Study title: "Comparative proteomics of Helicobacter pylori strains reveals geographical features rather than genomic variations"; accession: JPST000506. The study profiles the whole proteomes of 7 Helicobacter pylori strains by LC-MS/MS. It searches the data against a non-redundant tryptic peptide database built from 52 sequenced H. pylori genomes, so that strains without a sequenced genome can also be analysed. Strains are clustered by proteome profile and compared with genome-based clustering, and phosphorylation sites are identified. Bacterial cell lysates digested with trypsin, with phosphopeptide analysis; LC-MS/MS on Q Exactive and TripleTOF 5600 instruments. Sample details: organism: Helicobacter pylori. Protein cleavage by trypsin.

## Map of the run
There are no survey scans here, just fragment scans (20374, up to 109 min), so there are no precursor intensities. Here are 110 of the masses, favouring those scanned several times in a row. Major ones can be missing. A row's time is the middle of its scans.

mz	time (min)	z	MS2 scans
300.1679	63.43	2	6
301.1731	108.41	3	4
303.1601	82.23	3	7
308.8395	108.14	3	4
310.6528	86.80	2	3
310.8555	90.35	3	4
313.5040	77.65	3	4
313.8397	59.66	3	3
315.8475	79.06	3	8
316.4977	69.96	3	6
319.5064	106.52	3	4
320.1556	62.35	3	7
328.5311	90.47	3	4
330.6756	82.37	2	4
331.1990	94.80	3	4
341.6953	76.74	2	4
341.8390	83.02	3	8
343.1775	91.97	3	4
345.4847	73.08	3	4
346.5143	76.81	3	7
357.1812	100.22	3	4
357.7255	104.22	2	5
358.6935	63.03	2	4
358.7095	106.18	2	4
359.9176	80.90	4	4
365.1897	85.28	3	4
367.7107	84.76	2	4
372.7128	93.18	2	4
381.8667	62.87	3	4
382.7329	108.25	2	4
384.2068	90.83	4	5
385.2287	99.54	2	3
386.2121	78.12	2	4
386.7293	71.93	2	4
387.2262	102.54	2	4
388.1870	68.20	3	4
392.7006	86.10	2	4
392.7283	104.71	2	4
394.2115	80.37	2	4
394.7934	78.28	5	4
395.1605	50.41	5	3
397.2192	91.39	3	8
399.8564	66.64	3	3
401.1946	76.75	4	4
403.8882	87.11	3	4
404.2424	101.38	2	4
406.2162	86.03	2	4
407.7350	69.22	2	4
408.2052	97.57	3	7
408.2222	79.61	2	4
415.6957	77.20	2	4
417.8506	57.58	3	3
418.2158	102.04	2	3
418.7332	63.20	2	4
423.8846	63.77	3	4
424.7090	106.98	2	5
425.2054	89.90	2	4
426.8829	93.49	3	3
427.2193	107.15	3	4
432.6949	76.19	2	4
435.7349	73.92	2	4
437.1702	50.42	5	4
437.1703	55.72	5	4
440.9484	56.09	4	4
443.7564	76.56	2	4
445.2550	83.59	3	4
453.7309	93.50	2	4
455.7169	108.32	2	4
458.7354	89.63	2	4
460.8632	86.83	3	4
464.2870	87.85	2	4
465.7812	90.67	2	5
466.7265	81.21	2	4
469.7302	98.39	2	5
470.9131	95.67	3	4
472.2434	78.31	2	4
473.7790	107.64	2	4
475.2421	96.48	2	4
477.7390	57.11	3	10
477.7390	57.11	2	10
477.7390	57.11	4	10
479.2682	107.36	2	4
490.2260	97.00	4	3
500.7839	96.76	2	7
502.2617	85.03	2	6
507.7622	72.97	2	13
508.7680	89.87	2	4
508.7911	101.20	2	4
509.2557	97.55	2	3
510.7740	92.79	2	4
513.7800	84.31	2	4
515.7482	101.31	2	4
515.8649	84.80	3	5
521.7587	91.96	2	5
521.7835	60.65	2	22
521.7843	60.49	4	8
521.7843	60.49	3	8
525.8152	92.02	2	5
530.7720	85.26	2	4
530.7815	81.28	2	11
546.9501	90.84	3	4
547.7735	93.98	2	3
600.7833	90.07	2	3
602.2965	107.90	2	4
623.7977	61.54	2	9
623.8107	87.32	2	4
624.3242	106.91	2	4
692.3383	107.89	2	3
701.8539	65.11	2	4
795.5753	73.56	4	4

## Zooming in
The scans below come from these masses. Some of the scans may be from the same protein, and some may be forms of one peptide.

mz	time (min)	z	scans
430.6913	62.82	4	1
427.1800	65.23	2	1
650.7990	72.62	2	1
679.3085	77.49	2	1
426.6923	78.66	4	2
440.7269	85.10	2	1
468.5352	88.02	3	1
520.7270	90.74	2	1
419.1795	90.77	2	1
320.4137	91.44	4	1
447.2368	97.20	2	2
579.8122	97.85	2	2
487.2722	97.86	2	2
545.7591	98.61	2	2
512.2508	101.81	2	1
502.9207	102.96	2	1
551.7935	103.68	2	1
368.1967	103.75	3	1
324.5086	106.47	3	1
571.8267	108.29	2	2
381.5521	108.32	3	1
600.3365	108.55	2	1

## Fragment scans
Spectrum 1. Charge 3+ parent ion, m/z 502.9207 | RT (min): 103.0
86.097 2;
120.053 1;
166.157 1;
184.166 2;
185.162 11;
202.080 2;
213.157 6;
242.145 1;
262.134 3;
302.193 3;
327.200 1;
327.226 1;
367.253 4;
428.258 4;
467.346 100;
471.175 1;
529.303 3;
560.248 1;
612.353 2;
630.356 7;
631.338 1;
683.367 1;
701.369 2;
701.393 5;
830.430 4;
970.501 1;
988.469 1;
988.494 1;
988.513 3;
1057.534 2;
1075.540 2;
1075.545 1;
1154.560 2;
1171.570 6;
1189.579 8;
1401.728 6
Fragment assignments: none
Likeliest peptide: unidentified

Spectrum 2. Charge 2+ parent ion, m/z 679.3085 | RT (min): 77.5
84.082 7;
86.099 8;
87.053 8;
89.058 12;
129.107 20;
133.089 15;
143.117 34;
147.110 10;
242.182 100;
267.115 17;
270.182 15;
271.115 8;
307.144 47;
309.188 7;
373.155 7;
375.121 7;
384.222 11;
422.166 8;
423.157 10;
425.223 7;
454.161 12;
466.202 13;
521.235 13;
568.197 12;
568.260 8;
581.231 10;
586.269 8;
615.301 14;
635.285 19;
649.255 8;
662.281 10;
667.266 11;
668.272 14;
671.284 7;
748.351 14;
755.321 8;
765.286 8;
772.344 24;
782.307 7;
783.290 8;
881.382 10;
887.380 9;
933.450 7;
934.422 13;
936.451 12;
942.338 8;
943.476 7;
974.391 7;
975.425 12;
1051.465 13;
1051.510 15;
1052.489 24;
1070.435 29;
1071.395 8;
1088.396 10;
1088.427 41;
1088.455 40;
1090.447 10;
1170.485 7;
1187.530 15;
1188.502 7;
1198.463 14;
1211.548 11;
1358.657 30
Fragment assignments:
- y1, 147.110
- y2, 307.144
- y3, 422.166
- y4, 521.235
- y5, 635.285
- y6, 772.344
- y7, 887.380
- y8, 974.391
- y9, 1088.455
- y10, 1187.530
- b2, 270.182
- b3, 384.222
- b8, 936.451
- b9, 1051.465
- y6-17, 755.321
- y9-18, 1070.435
- y9-17, 1071.395
- y10-17, 1170.485
- a1, 143.117
- a2, 242.182
- int DHNV, 466.202
- imm(K-17), 84.082
- imm(L/I), 86.099
Likeliest peptide: [Carbamidomethyl]-LVNSDHNVDC[Carbamidomethyl]K [80%]

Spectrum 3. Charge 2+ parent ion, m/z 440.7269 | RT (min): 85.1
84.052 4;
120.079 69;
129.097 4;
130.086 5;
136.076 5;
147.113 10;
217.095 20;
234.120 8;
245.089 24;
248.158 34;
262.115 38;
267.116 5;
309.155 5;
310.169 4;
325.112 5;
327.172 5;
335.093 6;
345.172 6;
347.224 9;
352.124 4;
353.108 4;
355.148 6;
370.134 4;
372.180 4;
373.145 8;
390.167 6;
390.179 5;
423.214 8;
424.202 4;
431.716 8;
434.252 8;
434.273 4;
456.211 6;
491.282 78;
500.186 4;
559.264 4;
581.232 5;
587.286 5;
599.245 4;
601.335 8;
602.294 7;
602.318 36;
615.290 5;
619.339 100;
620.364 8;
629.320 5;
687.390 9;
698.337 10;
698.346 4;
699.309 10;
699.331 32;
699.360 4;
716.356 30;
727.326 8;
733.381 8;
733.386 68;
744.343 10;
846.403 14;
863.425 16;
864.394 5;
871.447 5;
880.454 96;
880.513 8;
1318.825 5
Fragment assignments:
- y1, 147.113
- y2, 248.158
- y3, 347.224
- y5, 491.282
- y6, 619.339
- y6^2, 310.169
- y7, 733.386
- b2, 262.115
- b3, 390.179
- y1-17, 130.086
- y6-18, 601.335
- y6-17, 602.318
- y7-17, 716.356
- b2-17, 245.089
- b3-17, 373.145
- b6-18, 615.290
- a2, 234.120
- p-18^2, 431.716
- p, 880.454
- imm(F), 120.079
Likeliest peptide: FNQGSVTK [99%]

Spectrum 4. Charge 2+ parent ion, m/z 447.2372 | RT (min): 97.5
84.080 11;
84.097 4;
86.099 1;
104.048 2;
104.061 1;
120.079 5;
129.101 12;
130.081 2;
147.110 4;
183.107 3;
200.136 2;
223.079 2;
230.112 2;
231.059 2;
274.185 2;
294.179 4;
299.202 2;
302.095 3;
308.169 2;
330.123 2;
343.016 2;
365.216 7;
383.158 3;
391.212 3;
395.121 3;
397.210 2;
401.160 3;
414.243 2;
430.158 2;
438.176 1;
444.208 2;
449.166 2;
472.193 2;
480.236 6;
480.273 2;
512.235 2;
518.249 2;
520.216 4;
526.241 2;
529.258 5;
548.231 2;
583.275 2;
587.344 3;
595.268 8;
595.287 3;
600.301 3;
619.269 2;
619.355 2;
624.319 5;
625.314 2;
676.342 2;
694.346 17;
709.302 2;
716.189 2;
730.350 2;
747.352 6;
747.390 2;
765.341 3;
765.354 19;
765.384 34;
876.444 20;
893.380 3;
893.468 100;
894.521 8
Fragment assignments:
- y1, 147.110
- y2, 294.179
- y3, 365.216
- y4, 480.236
- y5, 595.268
- y6, 694.346
- y7, 765.384
- b2, 200.136
- b3, 299.202
- b5, 529.258
- b6, 600.301
- b7, 747.352
- y1-18, 129.101
- y6-18, 676.342
- b4-17, 397.210
- b5-17, 512.235
- b6-17, 583.275
- b7-17, 730.350
- p, 893.468
- int DDA, 302.095
- int DDAF, 449.166
- imm(K-17), 84.080
- imm(F), 120.079
Likeliest peptide: KAVDDAFK [99%]

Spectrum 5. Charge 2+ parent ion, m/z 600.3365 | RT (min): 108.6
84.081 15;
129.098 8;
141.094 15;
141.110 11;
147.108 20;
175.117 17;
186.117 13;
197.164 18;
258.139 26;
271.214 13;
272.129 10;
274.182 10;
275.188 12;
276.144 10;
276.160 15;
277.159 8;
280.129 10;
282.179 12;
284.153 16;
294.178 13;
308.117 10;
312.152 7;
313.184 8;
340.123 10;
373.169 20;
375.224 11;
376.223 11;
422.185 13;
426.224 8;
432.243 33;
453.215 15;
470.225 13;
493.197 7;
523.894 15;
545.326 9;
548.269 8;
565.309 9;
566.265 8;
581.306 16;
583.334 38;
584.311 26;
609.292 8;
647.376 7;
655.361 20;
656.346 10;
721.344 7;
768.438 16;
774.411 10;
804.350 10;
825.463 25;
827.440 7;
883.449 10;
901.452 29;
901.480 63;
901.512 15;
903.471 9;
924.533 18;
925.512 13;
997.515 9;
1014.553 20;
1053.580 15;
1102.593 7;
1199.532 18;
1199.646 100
Fragment assignments:
- y2, 276.160
- y3, 375.224
- y4, 432.243
- y5, 545.326
- y9, 901.480
- y10, 1014.553
- b6, 655.361
- b7, 768.438
- b8, 825.463
- b9, 924.533
- b10, 1053.580
- y8-17, 827.440
- y9-18, 883.449
- y10-17, 997.515
- b2-17, 282.179
- a2, 271.214
- imm(K-17), 84.081
Likeliest peptide: K[Carbamidomethyl]IGANNIGVEK [50%] or [Carbamidomethyl]-KIGANNIGVEK [40%]
Same sequence; the site is what is uncertain.

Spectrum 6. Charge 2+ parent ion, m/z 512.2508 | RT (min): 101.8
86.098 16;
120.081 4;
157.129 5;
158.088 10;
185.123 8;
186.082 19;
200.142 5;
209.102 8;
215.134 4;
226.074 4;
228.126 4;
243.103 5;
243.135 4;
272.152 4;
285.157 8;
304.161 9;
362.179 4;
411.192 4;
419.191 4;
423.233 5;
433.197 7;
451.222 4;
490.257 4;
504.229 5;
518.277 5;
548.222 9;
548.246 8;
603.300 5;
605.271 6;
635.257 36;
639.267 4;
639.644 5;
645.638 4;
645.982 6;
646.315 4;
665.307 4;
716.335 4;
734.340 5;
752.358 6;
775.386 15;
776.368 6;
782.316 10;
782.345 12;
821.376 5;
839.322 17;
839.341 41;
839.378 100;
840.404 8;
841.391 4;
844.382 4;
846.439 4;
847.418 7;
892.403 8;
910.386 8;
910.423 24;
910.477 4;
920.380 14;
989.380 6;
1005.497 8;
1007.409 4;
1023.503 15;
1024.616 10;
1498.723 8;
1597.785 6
Fragment assignments:
- y4, 518.277
- y5, 665.307
- y6, 752.358
- y7, 839.378
- y8, 910.423
- y6-18, 734.340
- y7-18, 821.376
- y7-18^2, 411.192
- y8-18, 892.403
- p, 1023.503
- imm(L/I), 86.098
Likeliest peptide: IASSM[Oxidation]LEEK [99%]

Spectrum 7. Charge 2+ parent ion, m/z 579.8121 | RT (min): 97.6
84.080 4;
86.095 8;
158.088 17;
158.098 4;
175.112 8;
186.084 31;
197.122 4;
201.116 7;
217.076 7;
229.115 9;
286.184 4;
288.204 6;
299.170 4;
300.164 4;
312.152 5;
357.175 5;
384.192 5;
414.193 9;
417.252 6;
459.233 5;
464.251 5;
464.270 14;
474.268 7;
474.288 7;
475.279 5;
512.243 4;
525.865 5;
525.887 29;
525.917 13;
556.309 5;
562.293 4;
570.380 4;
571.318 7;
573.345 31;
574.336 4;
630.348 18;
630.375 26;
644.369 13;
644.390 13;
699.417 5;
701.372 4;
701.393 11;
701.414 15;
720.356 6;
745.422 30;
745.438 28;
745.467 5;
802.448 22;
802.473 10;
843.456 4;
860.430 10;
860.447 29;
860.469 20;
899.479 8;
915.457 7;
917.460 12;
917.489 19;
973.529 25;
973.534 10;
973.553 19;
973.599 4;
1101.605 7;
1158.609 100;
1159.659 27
Fragment assignments:
- y3, 417.252
- y5, 573.345
- y6, 644.390
- y7, 745.438
- y8, 860.469
- y9, 973.534
- b2, 186.084
- b3, 299.170
- b4, 414.193
- y2-17, 286.184
- y5-17, 556.309
- p, 1158.609
- imm(K-17), 84.080
- imm(L/I), 86.095
Likeliest peptide: [Carbamidomethyl]-GALDTAGVNKR [70%]

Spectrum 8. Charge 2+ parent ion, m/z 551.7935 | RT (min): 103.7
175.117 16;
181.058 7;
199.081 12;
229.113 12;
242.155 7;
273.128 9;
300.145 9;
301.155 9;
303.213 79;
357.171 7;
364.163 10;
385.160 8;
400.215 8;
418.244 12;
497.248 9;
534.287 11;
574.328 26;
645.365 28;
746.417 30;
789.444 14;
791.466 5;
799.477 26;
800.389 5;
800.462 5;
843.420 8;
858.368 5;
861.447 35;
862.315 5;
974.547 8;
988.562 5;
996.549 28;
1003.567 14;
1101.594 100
Fragment assignments:
- y1, 175.117
- y2, 303.213
- y3, 418.244
- y5, 574.328
- y6, 645.365
- y7, 746.417
- y8, 861.447
- b4, 357.171
- b9, 800.389
- y8-18, 843.420
- int GVN[Deamidated]K, 400.215
Likeliest peptide: GALDTAGVN[Deamidated]KR [99%]

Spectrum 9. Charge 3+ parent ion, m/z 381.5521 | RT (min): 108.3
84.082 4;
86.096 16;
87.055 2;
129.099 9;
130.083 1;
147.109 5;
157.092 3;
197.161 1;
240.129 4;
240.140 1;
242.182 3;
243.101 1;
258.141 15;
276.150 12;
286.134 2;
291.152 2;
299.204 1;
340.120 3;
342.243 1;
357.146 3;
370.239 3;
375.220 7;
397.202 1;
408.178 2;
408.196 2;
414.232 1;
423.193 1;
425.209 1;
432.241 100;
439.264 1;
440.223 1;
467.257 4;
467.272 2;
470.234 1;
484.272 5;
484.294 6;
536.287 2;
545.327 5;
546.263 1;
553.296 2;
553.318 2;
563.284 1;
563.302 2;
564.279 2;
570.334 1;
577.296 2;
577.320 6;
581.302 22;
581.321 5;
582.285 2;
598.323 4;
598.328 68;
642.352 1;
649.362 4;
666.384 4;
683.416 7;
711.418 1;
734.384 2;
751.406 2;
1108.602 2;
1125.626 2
Fragment assignments:
- y1, 147.109
- y2, 276.150
- y3, 375.220
- y4, 432.241
- y5, 545.327
- b2, 242.182
- b3, 299.204
- b4, 370.239
- b5, 484.294
- b6, 598.328
- b7, 711.418
- y1-17, 130.083
- y2-18, 258.141
- y4-18, 414.232
- y6-17, 642.352
- b5-17, 467.257
- b6-17, 581.302
- b6-17^2, 291.152
- b8-17, 751.406
- a6, 570.334
- a7, 683.416
- int GANN, 357.146
- imm(L/I), 86.096
- imm(N), 87.055
Likeliest peptide: KIGANNIGVEK [99%]

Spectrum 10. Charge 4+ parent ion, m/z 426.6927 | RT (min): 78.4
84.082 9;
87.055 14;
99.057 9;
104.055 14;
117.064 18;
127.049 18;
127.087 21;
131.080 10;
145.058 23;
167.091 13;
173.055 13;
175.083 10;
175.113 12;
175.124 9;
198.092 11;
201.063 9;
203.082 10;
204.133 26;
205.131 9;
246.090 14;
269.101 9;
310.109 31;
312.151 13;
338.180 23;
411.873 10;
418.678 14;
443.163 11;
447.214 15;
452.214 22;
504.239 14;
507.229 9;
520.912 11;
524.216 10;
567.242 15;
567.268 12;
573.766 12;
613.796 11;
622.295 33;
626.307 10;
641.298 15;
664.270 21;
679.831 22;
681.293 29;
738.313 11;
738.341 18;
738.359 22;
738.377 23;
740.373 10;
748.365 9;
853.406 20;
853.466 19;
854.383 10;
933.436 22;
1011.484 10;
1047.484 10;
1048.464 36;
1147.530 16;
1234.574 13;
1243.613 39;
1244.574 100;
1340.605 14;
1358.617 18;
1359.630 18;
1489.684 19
Fragment assignments:
- y2, 204.133
- y3^2, 167.091
- y5, 447.214
- y6, 504.239
- y7, 641.298
- y8, 738.359
- y11^2, 573.766
- y12^2, 622.295
- b2, 145.058
- y7-18^2, 312.151
- y13-17, 1340.605
- b2-18, 127.049
- b5-18, 443.163
- a2, 117.064
- imm(N), 87.055
- imm(M), 104.055
Likeliest peptide: GSAMNPVDH[Carbamidomethyl]PHGGGEGK [60%] or GSAMNPVD[Carbamidomethyl]HPHGGGEGK [10%]
Same sequence; the site is what is uncertain.

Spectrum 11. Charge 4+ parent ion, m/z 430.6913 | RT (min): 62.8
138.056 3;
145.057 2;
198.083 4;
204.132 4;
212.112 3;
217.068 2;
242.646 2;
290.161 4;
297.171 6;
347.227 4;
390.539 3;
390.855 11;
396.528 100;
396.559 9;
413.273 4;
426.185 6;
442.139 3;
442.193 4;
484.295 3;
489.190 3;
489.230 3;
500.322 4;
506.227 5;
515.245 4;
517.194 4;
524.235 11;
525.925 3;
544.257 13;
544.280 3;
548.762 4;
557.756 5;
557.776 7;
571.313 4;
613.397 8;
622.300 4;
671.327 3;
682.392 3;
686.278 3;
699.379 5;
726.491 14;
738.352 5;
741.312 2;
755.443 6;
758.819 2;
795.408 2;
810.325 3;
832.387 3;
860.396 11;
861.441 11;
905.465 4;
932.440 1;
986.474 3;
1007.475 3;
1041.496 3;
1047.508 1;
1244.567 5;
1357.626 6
Fragment assignments:
- y2, 204.132
- y8, 738.352
- y9, 932.440
- y10^2, 524.235
- y12^2, 622.300
- y13, 1357.626
- b15^2, 758.819
- p-18^4, 426.185
Likeliest peptide: GSAM[Oxidation]NPVDH[Carbamidomethyl]PHGGGEGK [35%]

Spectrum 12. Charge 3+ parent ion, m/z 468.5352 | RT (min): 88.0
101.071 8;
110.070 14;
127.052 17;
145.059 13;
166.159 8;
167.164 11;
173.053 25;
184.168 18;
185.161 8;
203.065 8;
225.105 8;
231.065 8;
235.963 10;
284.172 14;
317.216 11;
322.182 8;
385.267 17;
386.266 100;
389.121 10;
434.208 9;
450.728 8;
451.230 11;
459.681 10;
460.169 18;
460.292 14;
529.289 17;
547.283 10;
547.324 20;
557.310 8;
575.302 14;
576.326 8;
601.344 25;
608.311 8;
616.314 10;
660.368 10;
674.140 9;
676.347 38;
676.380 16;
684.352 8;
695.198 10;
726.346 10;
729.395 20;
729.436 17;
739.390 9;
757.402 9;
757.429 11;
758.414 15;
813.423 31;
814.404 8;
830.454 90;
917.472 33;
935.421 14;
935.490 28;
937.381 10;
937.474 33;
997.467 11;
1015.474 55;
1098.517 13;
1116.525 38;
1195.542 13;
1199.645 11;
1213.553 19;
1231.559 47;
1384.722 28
Fragment assignments:
- y4, 460.292
- y7, 813.423
- y8^2, 450.728
- y9, 1015.474
- y10, 1116.525
- y11, 1231.559
- b2, 173.053
- y5-18, 557.310
- y9-18, 997.467
- y10-18, 1098.517
- y11-18, 1213.553
- a2, 145.059
- imm(H), 110.070
Likeliest peptide: GDDTDSHTDTLAR [98%]

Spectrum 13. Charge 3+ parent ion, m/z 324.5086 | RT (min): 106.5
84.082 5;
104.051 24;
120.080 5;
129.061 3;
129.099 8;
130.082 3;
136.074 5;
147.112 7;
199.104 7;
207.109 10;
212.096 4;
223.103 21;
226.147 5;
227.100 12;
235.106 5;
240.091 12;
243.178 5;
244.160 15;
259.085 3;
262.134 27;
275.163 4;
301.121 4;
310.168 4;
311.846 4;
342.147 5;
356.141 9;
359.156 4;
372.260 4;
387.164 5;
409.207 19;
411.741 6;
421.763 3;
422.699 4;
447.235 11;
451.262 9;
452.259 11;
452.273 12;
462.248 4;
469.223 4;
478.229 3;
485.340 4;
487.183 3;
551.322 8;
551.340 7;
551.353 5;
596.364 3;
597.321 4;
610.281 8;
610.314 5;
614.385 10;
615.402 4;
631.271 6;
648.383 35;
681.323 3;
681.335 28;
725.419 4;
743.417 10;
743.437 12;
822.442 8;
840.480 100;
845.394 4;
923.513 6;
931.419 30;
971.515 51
Fragment assignments:
- y1, 147.112
- y3, 372.260
- y4, 485.340
- y4^2, 243.178
- y5, 614.385
- y6, 743.437
- y7, 840.480
- b4, 487.183
- y6-18, 725.419
- y7-18^2, 411.741
- p, 971.515
- int PEE, 356.141
- int PEELK, 597.321
- imm(M), 104.051
Likeliest peptide: MPEELKPK [99%]

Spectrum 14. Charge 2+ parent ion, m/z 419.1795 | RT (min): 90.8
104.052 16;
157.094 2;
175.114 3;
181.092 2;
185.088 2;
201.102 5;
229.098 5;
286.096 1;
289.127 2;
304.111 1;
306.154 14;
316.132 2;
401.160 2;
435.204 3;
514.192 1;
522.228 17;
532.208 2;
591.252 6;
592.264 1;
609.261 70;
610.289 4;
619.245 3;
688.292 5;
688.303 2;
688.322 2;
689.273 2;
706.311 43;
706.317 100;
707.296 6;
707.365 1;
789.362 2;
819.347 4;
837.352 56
Fragment assignments:
- y2, 306.154
- y3, 435.204
- y4, 522.228
- y5, 609.261
- y6, 706.317
- b2, 229.098
- b3, 316.132
- b5, 532.208
- y2-17, 289.127
- y5-18, 591.252
- y6-18, 688.303
- b5-18, 514.192
- a2, 201.102
- p, 837.352
- int SSE, 304.111
- imm(M), 104.052
Likeliest peptide: MPSSEMR [99%]

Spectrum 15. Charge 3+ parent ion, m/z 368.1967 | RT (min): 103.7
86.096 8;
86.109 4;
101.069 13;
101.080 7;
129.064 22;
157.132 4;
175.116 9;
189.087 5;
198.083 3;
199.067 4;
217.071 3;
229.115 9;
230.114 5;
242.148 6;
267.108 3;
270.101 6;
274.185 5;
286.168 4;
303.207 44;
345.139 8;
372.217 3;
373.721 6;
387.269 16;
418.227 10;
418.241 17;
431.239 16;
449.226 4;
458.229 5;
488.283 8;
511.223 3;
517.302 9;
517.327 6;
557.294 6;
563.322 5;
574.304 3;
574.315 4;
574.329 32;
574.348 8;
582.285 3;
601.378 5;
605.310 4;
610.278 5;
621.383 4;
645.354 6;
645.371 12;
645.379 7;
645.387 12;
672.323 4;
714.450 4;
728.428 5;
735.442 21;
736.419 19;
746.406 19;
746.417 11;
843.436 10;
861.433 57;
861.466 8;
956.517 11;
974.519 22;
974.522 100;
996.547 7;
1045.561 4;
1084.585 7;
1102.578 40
The same neutral mass as scan 8, at another charge and at about the same time. Recurring here: scan 8's y1, y3, y5, y6, y7 and y8.
Fragment assignments:
- y1, 175.116
- y3, 418.241
- y4, 517.302
- y5, 574.329
- y6, 645.371
- y7, 746.417
- y8, 861.433
- y9, 974.522
- y10, 1045.561
- b2, 129.064
- b3, 242.148
- b5, 458.229
- y5-17, 557.294
- y8-18, 843.436
- y9-18, 956.517
- a2, 101.069
- p, 1102.578
- int TAG, 230.114
- int DTAG, 345.139
- imm(L/I), 86.096
Likeliest peptide: GALDTAGVN[Deamidated]KR [98%]

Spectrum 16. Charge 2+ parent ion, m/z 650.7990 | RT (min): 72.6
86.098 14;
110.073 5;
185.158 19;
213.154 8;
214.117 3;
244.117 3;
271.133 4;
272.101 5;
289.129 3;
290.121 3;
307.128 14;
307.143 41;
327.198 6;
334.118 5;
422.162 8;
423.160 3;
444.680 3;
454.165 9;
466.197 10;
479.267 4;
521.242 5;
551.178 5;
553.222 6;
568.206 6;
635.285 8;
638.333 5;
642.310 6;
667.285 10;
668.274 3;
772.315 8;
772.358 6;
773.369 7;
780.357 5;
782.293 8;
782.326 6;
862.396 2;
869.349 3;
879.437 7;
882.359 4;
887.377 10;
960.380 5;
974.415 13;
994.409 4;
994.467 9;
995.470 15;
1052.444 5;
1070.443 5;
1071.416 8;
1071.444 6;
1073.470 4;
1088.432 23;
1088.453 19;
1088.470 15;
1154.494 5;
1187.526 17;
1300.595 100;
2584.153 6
Fragment assignments:
- y2, 307.143
- y4, 521.242
- y5, 635.285
- y6, 772.358
- y7, 887.377
- y8, 974.415
- y9, 1088.453
- y10, 1187.526
- b3, 327.198
- b7, 780.357
- b8, 879.437
- b9, 994.467
- b10, 1154.494
- y2-17, 290.121
- y7-18, 869.349
- y9-18, 1070.443
- y9-17, 1071.416
- b8-17, 862.396
- p, 1300.595
- imm(L/I), 86.098
- imm(H), 110.073
- y9-18 isotope, 1071.444
Likeliest peptide: LVNSDHNVDC[Carbamidomethyl]K [99%]

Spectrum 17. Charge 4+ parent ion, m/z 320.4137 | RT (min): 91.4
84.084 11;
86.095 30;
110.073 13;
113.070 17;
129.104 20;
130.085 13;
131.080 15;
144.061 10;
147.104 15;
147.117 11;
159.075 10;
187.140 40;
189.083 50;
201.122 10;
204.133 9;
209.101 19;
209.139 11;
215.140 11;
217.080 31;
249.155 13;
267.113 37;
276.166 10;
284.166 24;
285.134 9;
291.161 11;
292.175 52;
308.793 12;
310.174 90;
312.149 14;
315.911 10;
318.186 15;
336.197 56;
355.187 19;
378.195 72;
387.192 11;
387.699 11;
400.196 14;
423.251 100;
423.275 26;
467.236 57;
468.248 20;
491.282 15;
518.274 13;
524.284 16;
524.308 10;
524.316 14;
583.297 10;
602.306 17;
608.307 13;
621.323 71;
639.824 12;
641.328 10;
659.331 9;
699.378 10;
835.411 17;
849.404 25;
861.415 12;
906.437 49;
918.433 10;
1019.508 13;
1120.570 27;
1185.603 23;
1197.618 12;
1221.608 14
Fragment assignments:
- y2, 284.166
- y5, 641.328
- y6, 835.411
- y7, 906.437
- y8, 1019.508
- y9, 1120.570
- y10, 1221.608
- b2, 159.075
- y1-17, 130.085
- y10-18^2, 602.306
- a2, 131.080
- p-18^4, 315.911
- p^2, 639.824
- imm(L/I), 86.095
- imm(H), 110.073
Likeliest peptide: GTTIAH[Carbamidomethyl]DIEHK [50%]

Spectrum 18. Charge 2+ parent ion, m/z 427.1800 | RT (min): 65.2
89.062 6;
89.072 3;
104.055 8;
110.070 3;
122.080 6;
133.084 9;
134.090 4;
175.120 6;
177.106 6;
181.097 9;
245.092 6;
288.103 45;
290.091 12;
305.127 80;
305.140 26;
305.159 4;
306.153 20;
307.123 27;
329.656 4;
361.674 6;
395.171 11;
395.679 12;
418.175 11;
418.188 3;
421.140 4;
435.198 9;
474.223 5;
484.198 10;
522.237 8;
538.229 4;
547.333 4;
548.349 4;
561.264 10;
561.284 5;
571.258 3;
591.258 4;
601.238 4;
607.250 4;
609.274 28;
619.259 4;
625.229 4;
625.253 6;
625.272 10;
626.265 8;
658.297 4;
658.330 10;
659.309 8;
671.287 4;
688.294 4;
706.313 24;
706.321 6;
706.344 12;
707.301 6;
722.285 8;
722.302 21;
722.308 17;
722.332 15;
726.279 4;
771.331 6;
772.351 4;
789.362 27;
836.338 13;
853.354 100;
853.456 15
Relative to scan 14, this peptide measures about 16.00 Da heavier. The peaks in common include scan 14's y3, y4, y5 and y6. Moved by the same mass: scan 14's b2 to 245.092.
Fragment assignments:
- y1, 175.120
- y3, 435.198
- y4, 522.237
- y5, 609.274
- y5^2, 305.140
- y6, 706.321
- b2, 245.092
- y5-18, 591.258
- b2-64, 181.097
- p-18^2, 418.175
- p, 853.354
- imm(M), 104.055
Likeliest peptide: M[Oxidation]PSSEMR [90%]

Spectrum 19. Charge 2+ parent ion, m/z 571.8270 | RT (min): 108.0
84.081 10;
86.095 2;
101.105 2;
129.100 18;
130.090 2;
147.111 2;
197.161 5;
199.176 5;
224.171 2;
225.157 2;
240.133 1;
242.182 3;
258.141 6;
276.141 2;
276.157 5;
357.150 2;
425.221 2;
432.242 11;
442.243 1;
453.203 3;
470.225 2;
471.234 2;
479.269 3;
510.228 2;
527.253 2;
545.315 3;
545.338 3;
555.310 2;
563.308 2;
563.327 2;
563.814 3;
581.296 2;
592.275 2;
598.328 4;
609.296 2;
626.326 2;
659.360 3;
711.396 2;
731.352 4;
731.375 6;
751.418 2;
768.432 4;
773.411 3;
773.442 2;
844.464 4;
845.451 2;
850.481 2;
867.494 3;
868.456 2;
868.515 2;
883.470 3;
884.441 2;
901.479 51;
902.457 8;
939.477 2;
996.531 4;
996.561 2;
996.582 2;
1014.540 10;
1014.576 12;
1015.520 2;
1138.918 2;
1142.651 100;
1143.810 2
Same neutral mass as scan 9, in a different charge state and at about the same time. Shared peaks include scan 9's b2, b6, y1, y2, y4 and y5.
Fragment assignments:
- y1, 147.111
- y2, 276.157
- y4, 432.242
- y5, 545.338
- y6, 659.360
- y7, 773.411
- y8, 844.464
- y9, 901.479
- y10, 1014.540
- b2, 242.182
- b6, 598.328
- b8, 768.432
- b9, 867.494
- b10, 996.561
- y1-18, 129.100
- y2-18, 258.141
- y9-18, 883.470
- y9-17, 884.441
- y9-18^2, 442.243
- b2-18, 224.171
- b2-17, 225.157
- b6-17, 581.296
- b8-17, 751.418
- b9-17, 850.481
- a1, 101.105
- p-17^2, 563.308
- p, 1142.651
- int GANN, 357.150
- imm(K-17), 84.081
- imm(L/I), 86.095
Likeliest peptide: KIGANNIGVEK [99%]

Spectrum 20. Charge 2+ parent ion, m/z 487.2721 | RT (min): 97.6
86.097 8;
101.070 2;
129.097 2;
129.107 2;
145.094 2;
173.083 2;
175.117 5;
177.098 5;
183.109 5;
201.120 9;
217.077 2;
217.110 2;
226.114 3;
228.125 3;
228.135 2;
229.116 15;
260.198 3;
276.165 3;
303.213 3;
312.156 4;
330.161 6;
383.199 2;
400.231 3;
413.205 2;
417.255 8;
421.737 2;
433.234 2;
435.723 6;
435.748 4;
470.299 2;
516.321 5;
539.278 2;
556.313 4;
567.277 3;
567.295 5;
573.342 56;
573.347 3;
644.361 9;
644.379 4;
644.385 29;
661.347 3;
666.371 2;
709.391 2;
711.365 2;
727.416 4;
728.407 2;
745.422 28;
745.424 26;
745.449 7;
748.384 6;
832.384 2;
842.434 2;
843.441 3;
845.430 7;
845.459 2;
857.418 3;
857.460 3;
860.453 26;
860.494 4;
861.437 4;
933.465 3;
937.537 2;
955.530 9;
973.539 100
Against scan 8, this peptide measures about 129.04 Da lighter. Recurring here: scan 8's y1 and y2. Moved by the same mass: that scan's y6 to 516.321 (y4 here).
Fragment assignments:
- y1, 175.117
- y2, 303.213
- y3, 417.255
- y4, 516.321
- y5, 573.347
- y6, 644.385
- y7, 745.424
- y8, 860.453
- b2, 229.116
- b3, 330.161
- y3-17, 400.231
- y5-17, 556.313
- y7-18, 727.416
- y7-17, 728.407
- y8-18, 842.434
- y8-17, 843.441
- b3-18, 312.156
- b4-18, 383.199
- b6-18, 539.278
- a2, 201.120
- p, 973.539
- int AGV, 228.135
- imm(L/I), 86.097
Likeliest peptide: LDTAGVNKR [99%]

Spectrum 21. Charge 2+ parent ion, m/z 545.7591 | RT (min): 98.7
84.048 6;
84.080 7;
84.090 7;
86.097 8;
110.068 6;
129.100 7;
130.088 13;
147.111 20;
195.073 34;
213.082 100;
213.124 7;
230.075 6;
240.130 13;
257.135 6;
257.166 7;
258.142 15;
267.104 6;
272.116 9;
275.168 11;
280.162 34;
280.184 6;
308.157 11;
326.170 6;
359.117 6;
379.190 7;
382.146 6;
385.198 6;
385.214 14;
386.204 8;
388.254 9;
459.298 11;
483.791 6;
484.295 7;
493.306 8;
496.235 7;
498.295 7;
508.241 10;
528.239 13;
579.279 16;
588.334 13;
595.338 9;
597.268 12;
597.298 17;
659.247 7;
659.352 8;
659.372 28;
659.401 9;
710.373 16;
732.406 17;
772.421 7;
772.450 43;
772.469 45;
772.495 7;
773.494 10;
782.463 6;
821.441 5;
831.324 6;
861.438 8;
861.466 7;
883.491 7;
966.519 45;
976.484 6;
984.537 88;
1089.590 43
Fragment assignments:
- y1, 147.111
- y5, 595.338
- y6, 732.406
- y7, 861.438
- y8, 976.484
- b2, 230.075
- b3, 359.117
- b5, 659.247
- b7, 831.324
- y1-18, 129.100
- y1-17, 130.088
- imm(K-17), 84.080
- imm(L/I), 86.097
- imm(H), 110.068
Likeliest peptide: NDEHYTALK [90%]

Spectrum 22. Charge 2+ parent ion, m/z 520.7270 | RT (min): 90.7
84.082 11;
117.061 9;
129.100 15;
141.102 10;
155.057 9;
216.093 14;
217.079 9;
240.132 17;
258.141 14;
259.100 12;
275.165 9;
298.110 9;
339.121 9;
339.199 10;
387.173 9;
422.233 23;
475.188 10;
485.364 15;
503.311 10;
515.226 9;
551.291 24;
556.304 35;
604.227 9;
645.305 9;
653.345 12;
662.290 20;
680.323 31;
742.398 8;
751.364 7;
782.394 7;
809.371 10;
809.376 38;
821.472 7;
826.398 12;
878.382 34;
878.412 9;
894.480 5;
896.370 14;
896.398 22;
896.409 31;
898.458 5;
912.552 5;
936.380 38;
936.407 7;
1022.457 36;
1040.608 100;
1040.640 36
Fragment assignments:
- y3, 422.233
- y4, 551.291
- y5, 680.323
- y6, 809.371
- y7, 896.398
- y2-17, 258.141
- y7-18, 878.382
- imm(K-17), 84.082
Likeliest peptide: GSSEEEFQK [99%]

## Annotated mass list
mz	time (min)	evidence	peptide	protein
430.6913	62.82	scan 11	GSAM[Oxidation]NPVDH[Carbamidomethyl]PHGGGEGK (only a guess)	rplB, if the peptide is right
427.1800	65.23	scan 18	M[Oxidation]PSSEMR	rplB
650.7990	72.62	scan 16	LVNSDHNVDC[Carbamidomethyl]K	Alkylphosphonate utilization protein (A0A2T6P2L8)
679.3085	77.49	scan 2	[Carbamidomethyl]-LVNSDHNVDC[Carbamidomethyl]K (uncertain)	Alkylphosphonate utilization protein (A0A2T6P2L8), if the peptide is right
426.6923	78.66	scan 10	GSAMNPVDH[Carbamidomethyl]PHGGGEGK (uncertain)	rplB, if the peptide is right
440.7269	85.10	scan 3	FNQGSVTK	HNH endonuclease (A0A7K1NZ65)
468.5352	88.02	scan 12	GDDTDSHTDTLAR	Agmatine deiminase (A0A7K1NZR9) (or a close relative)
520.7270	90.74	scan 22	GSSEEEFQK	a variant or close relative of HNH endonuclease (A0A7K1NZ65)
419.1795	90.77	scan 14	MPSSEMR	rplB
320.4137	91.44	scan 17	GTTIAH[Carbamidomethyl]DIEHK (only a guess)	rpsE, if the peptide is right
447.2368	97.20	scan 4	KAVDDAFK	rpsE
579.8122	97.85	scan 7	[Carbamidomethyl]-GALDTAGVNKR (uncertain)	rpsL, if the peptide is right
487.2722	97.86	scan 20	LDTAGVNKR	rpsL
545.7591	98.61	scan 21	NDEHYTALK	Agmatine deiminase (A0A7K1NZR9)
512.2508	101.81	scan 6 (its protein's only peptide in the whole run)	IASSM[Oxidation]LEEK	nusB (rests on one peptide)
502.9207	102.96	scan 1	not assigned	-
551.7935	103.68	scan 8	GALDTAGVN[Deamidated]KR	rpsL
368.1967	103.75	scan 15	GALDTAGVN[Deamidated]KR	rpsL
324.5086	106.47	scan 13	MPEELKPK	Oxidoreductase (A0A1A9HB94)
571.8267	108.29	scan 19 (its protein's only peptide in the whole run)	KIGANNIGVEK	rplS (rests on one peptide)
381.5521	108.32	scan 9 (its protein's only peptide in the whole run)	KIGANNIGVEK	rplS (rests on one peptide)
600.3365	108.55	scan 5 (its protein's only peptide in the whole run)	K[Carbamidomethyl]IGANNIGVEK (site uncertain)	rplS (rests on one peptide)

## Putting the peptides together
- Scans 3 and 22: 2 peptides of HNH endonuclease (F7218_02105, A0A7K1NZ65) or of its close relatives.
- Scans 8, 15 and 20: 2 peptides of Small ribosomal subunit protein uS12 (rpsL, P0A0X4). These scans cover residues 100-110 of its 135 residues. Scan 7 may belong here too.
- Scans 12 and 21: 2 peptides of Agmatine deiminase (F7218_03445, A0A7K1NZR9). These scans cover residues 196-208 and 224-232 of its 330 residues. 1 of the peptides could also come from a close relative.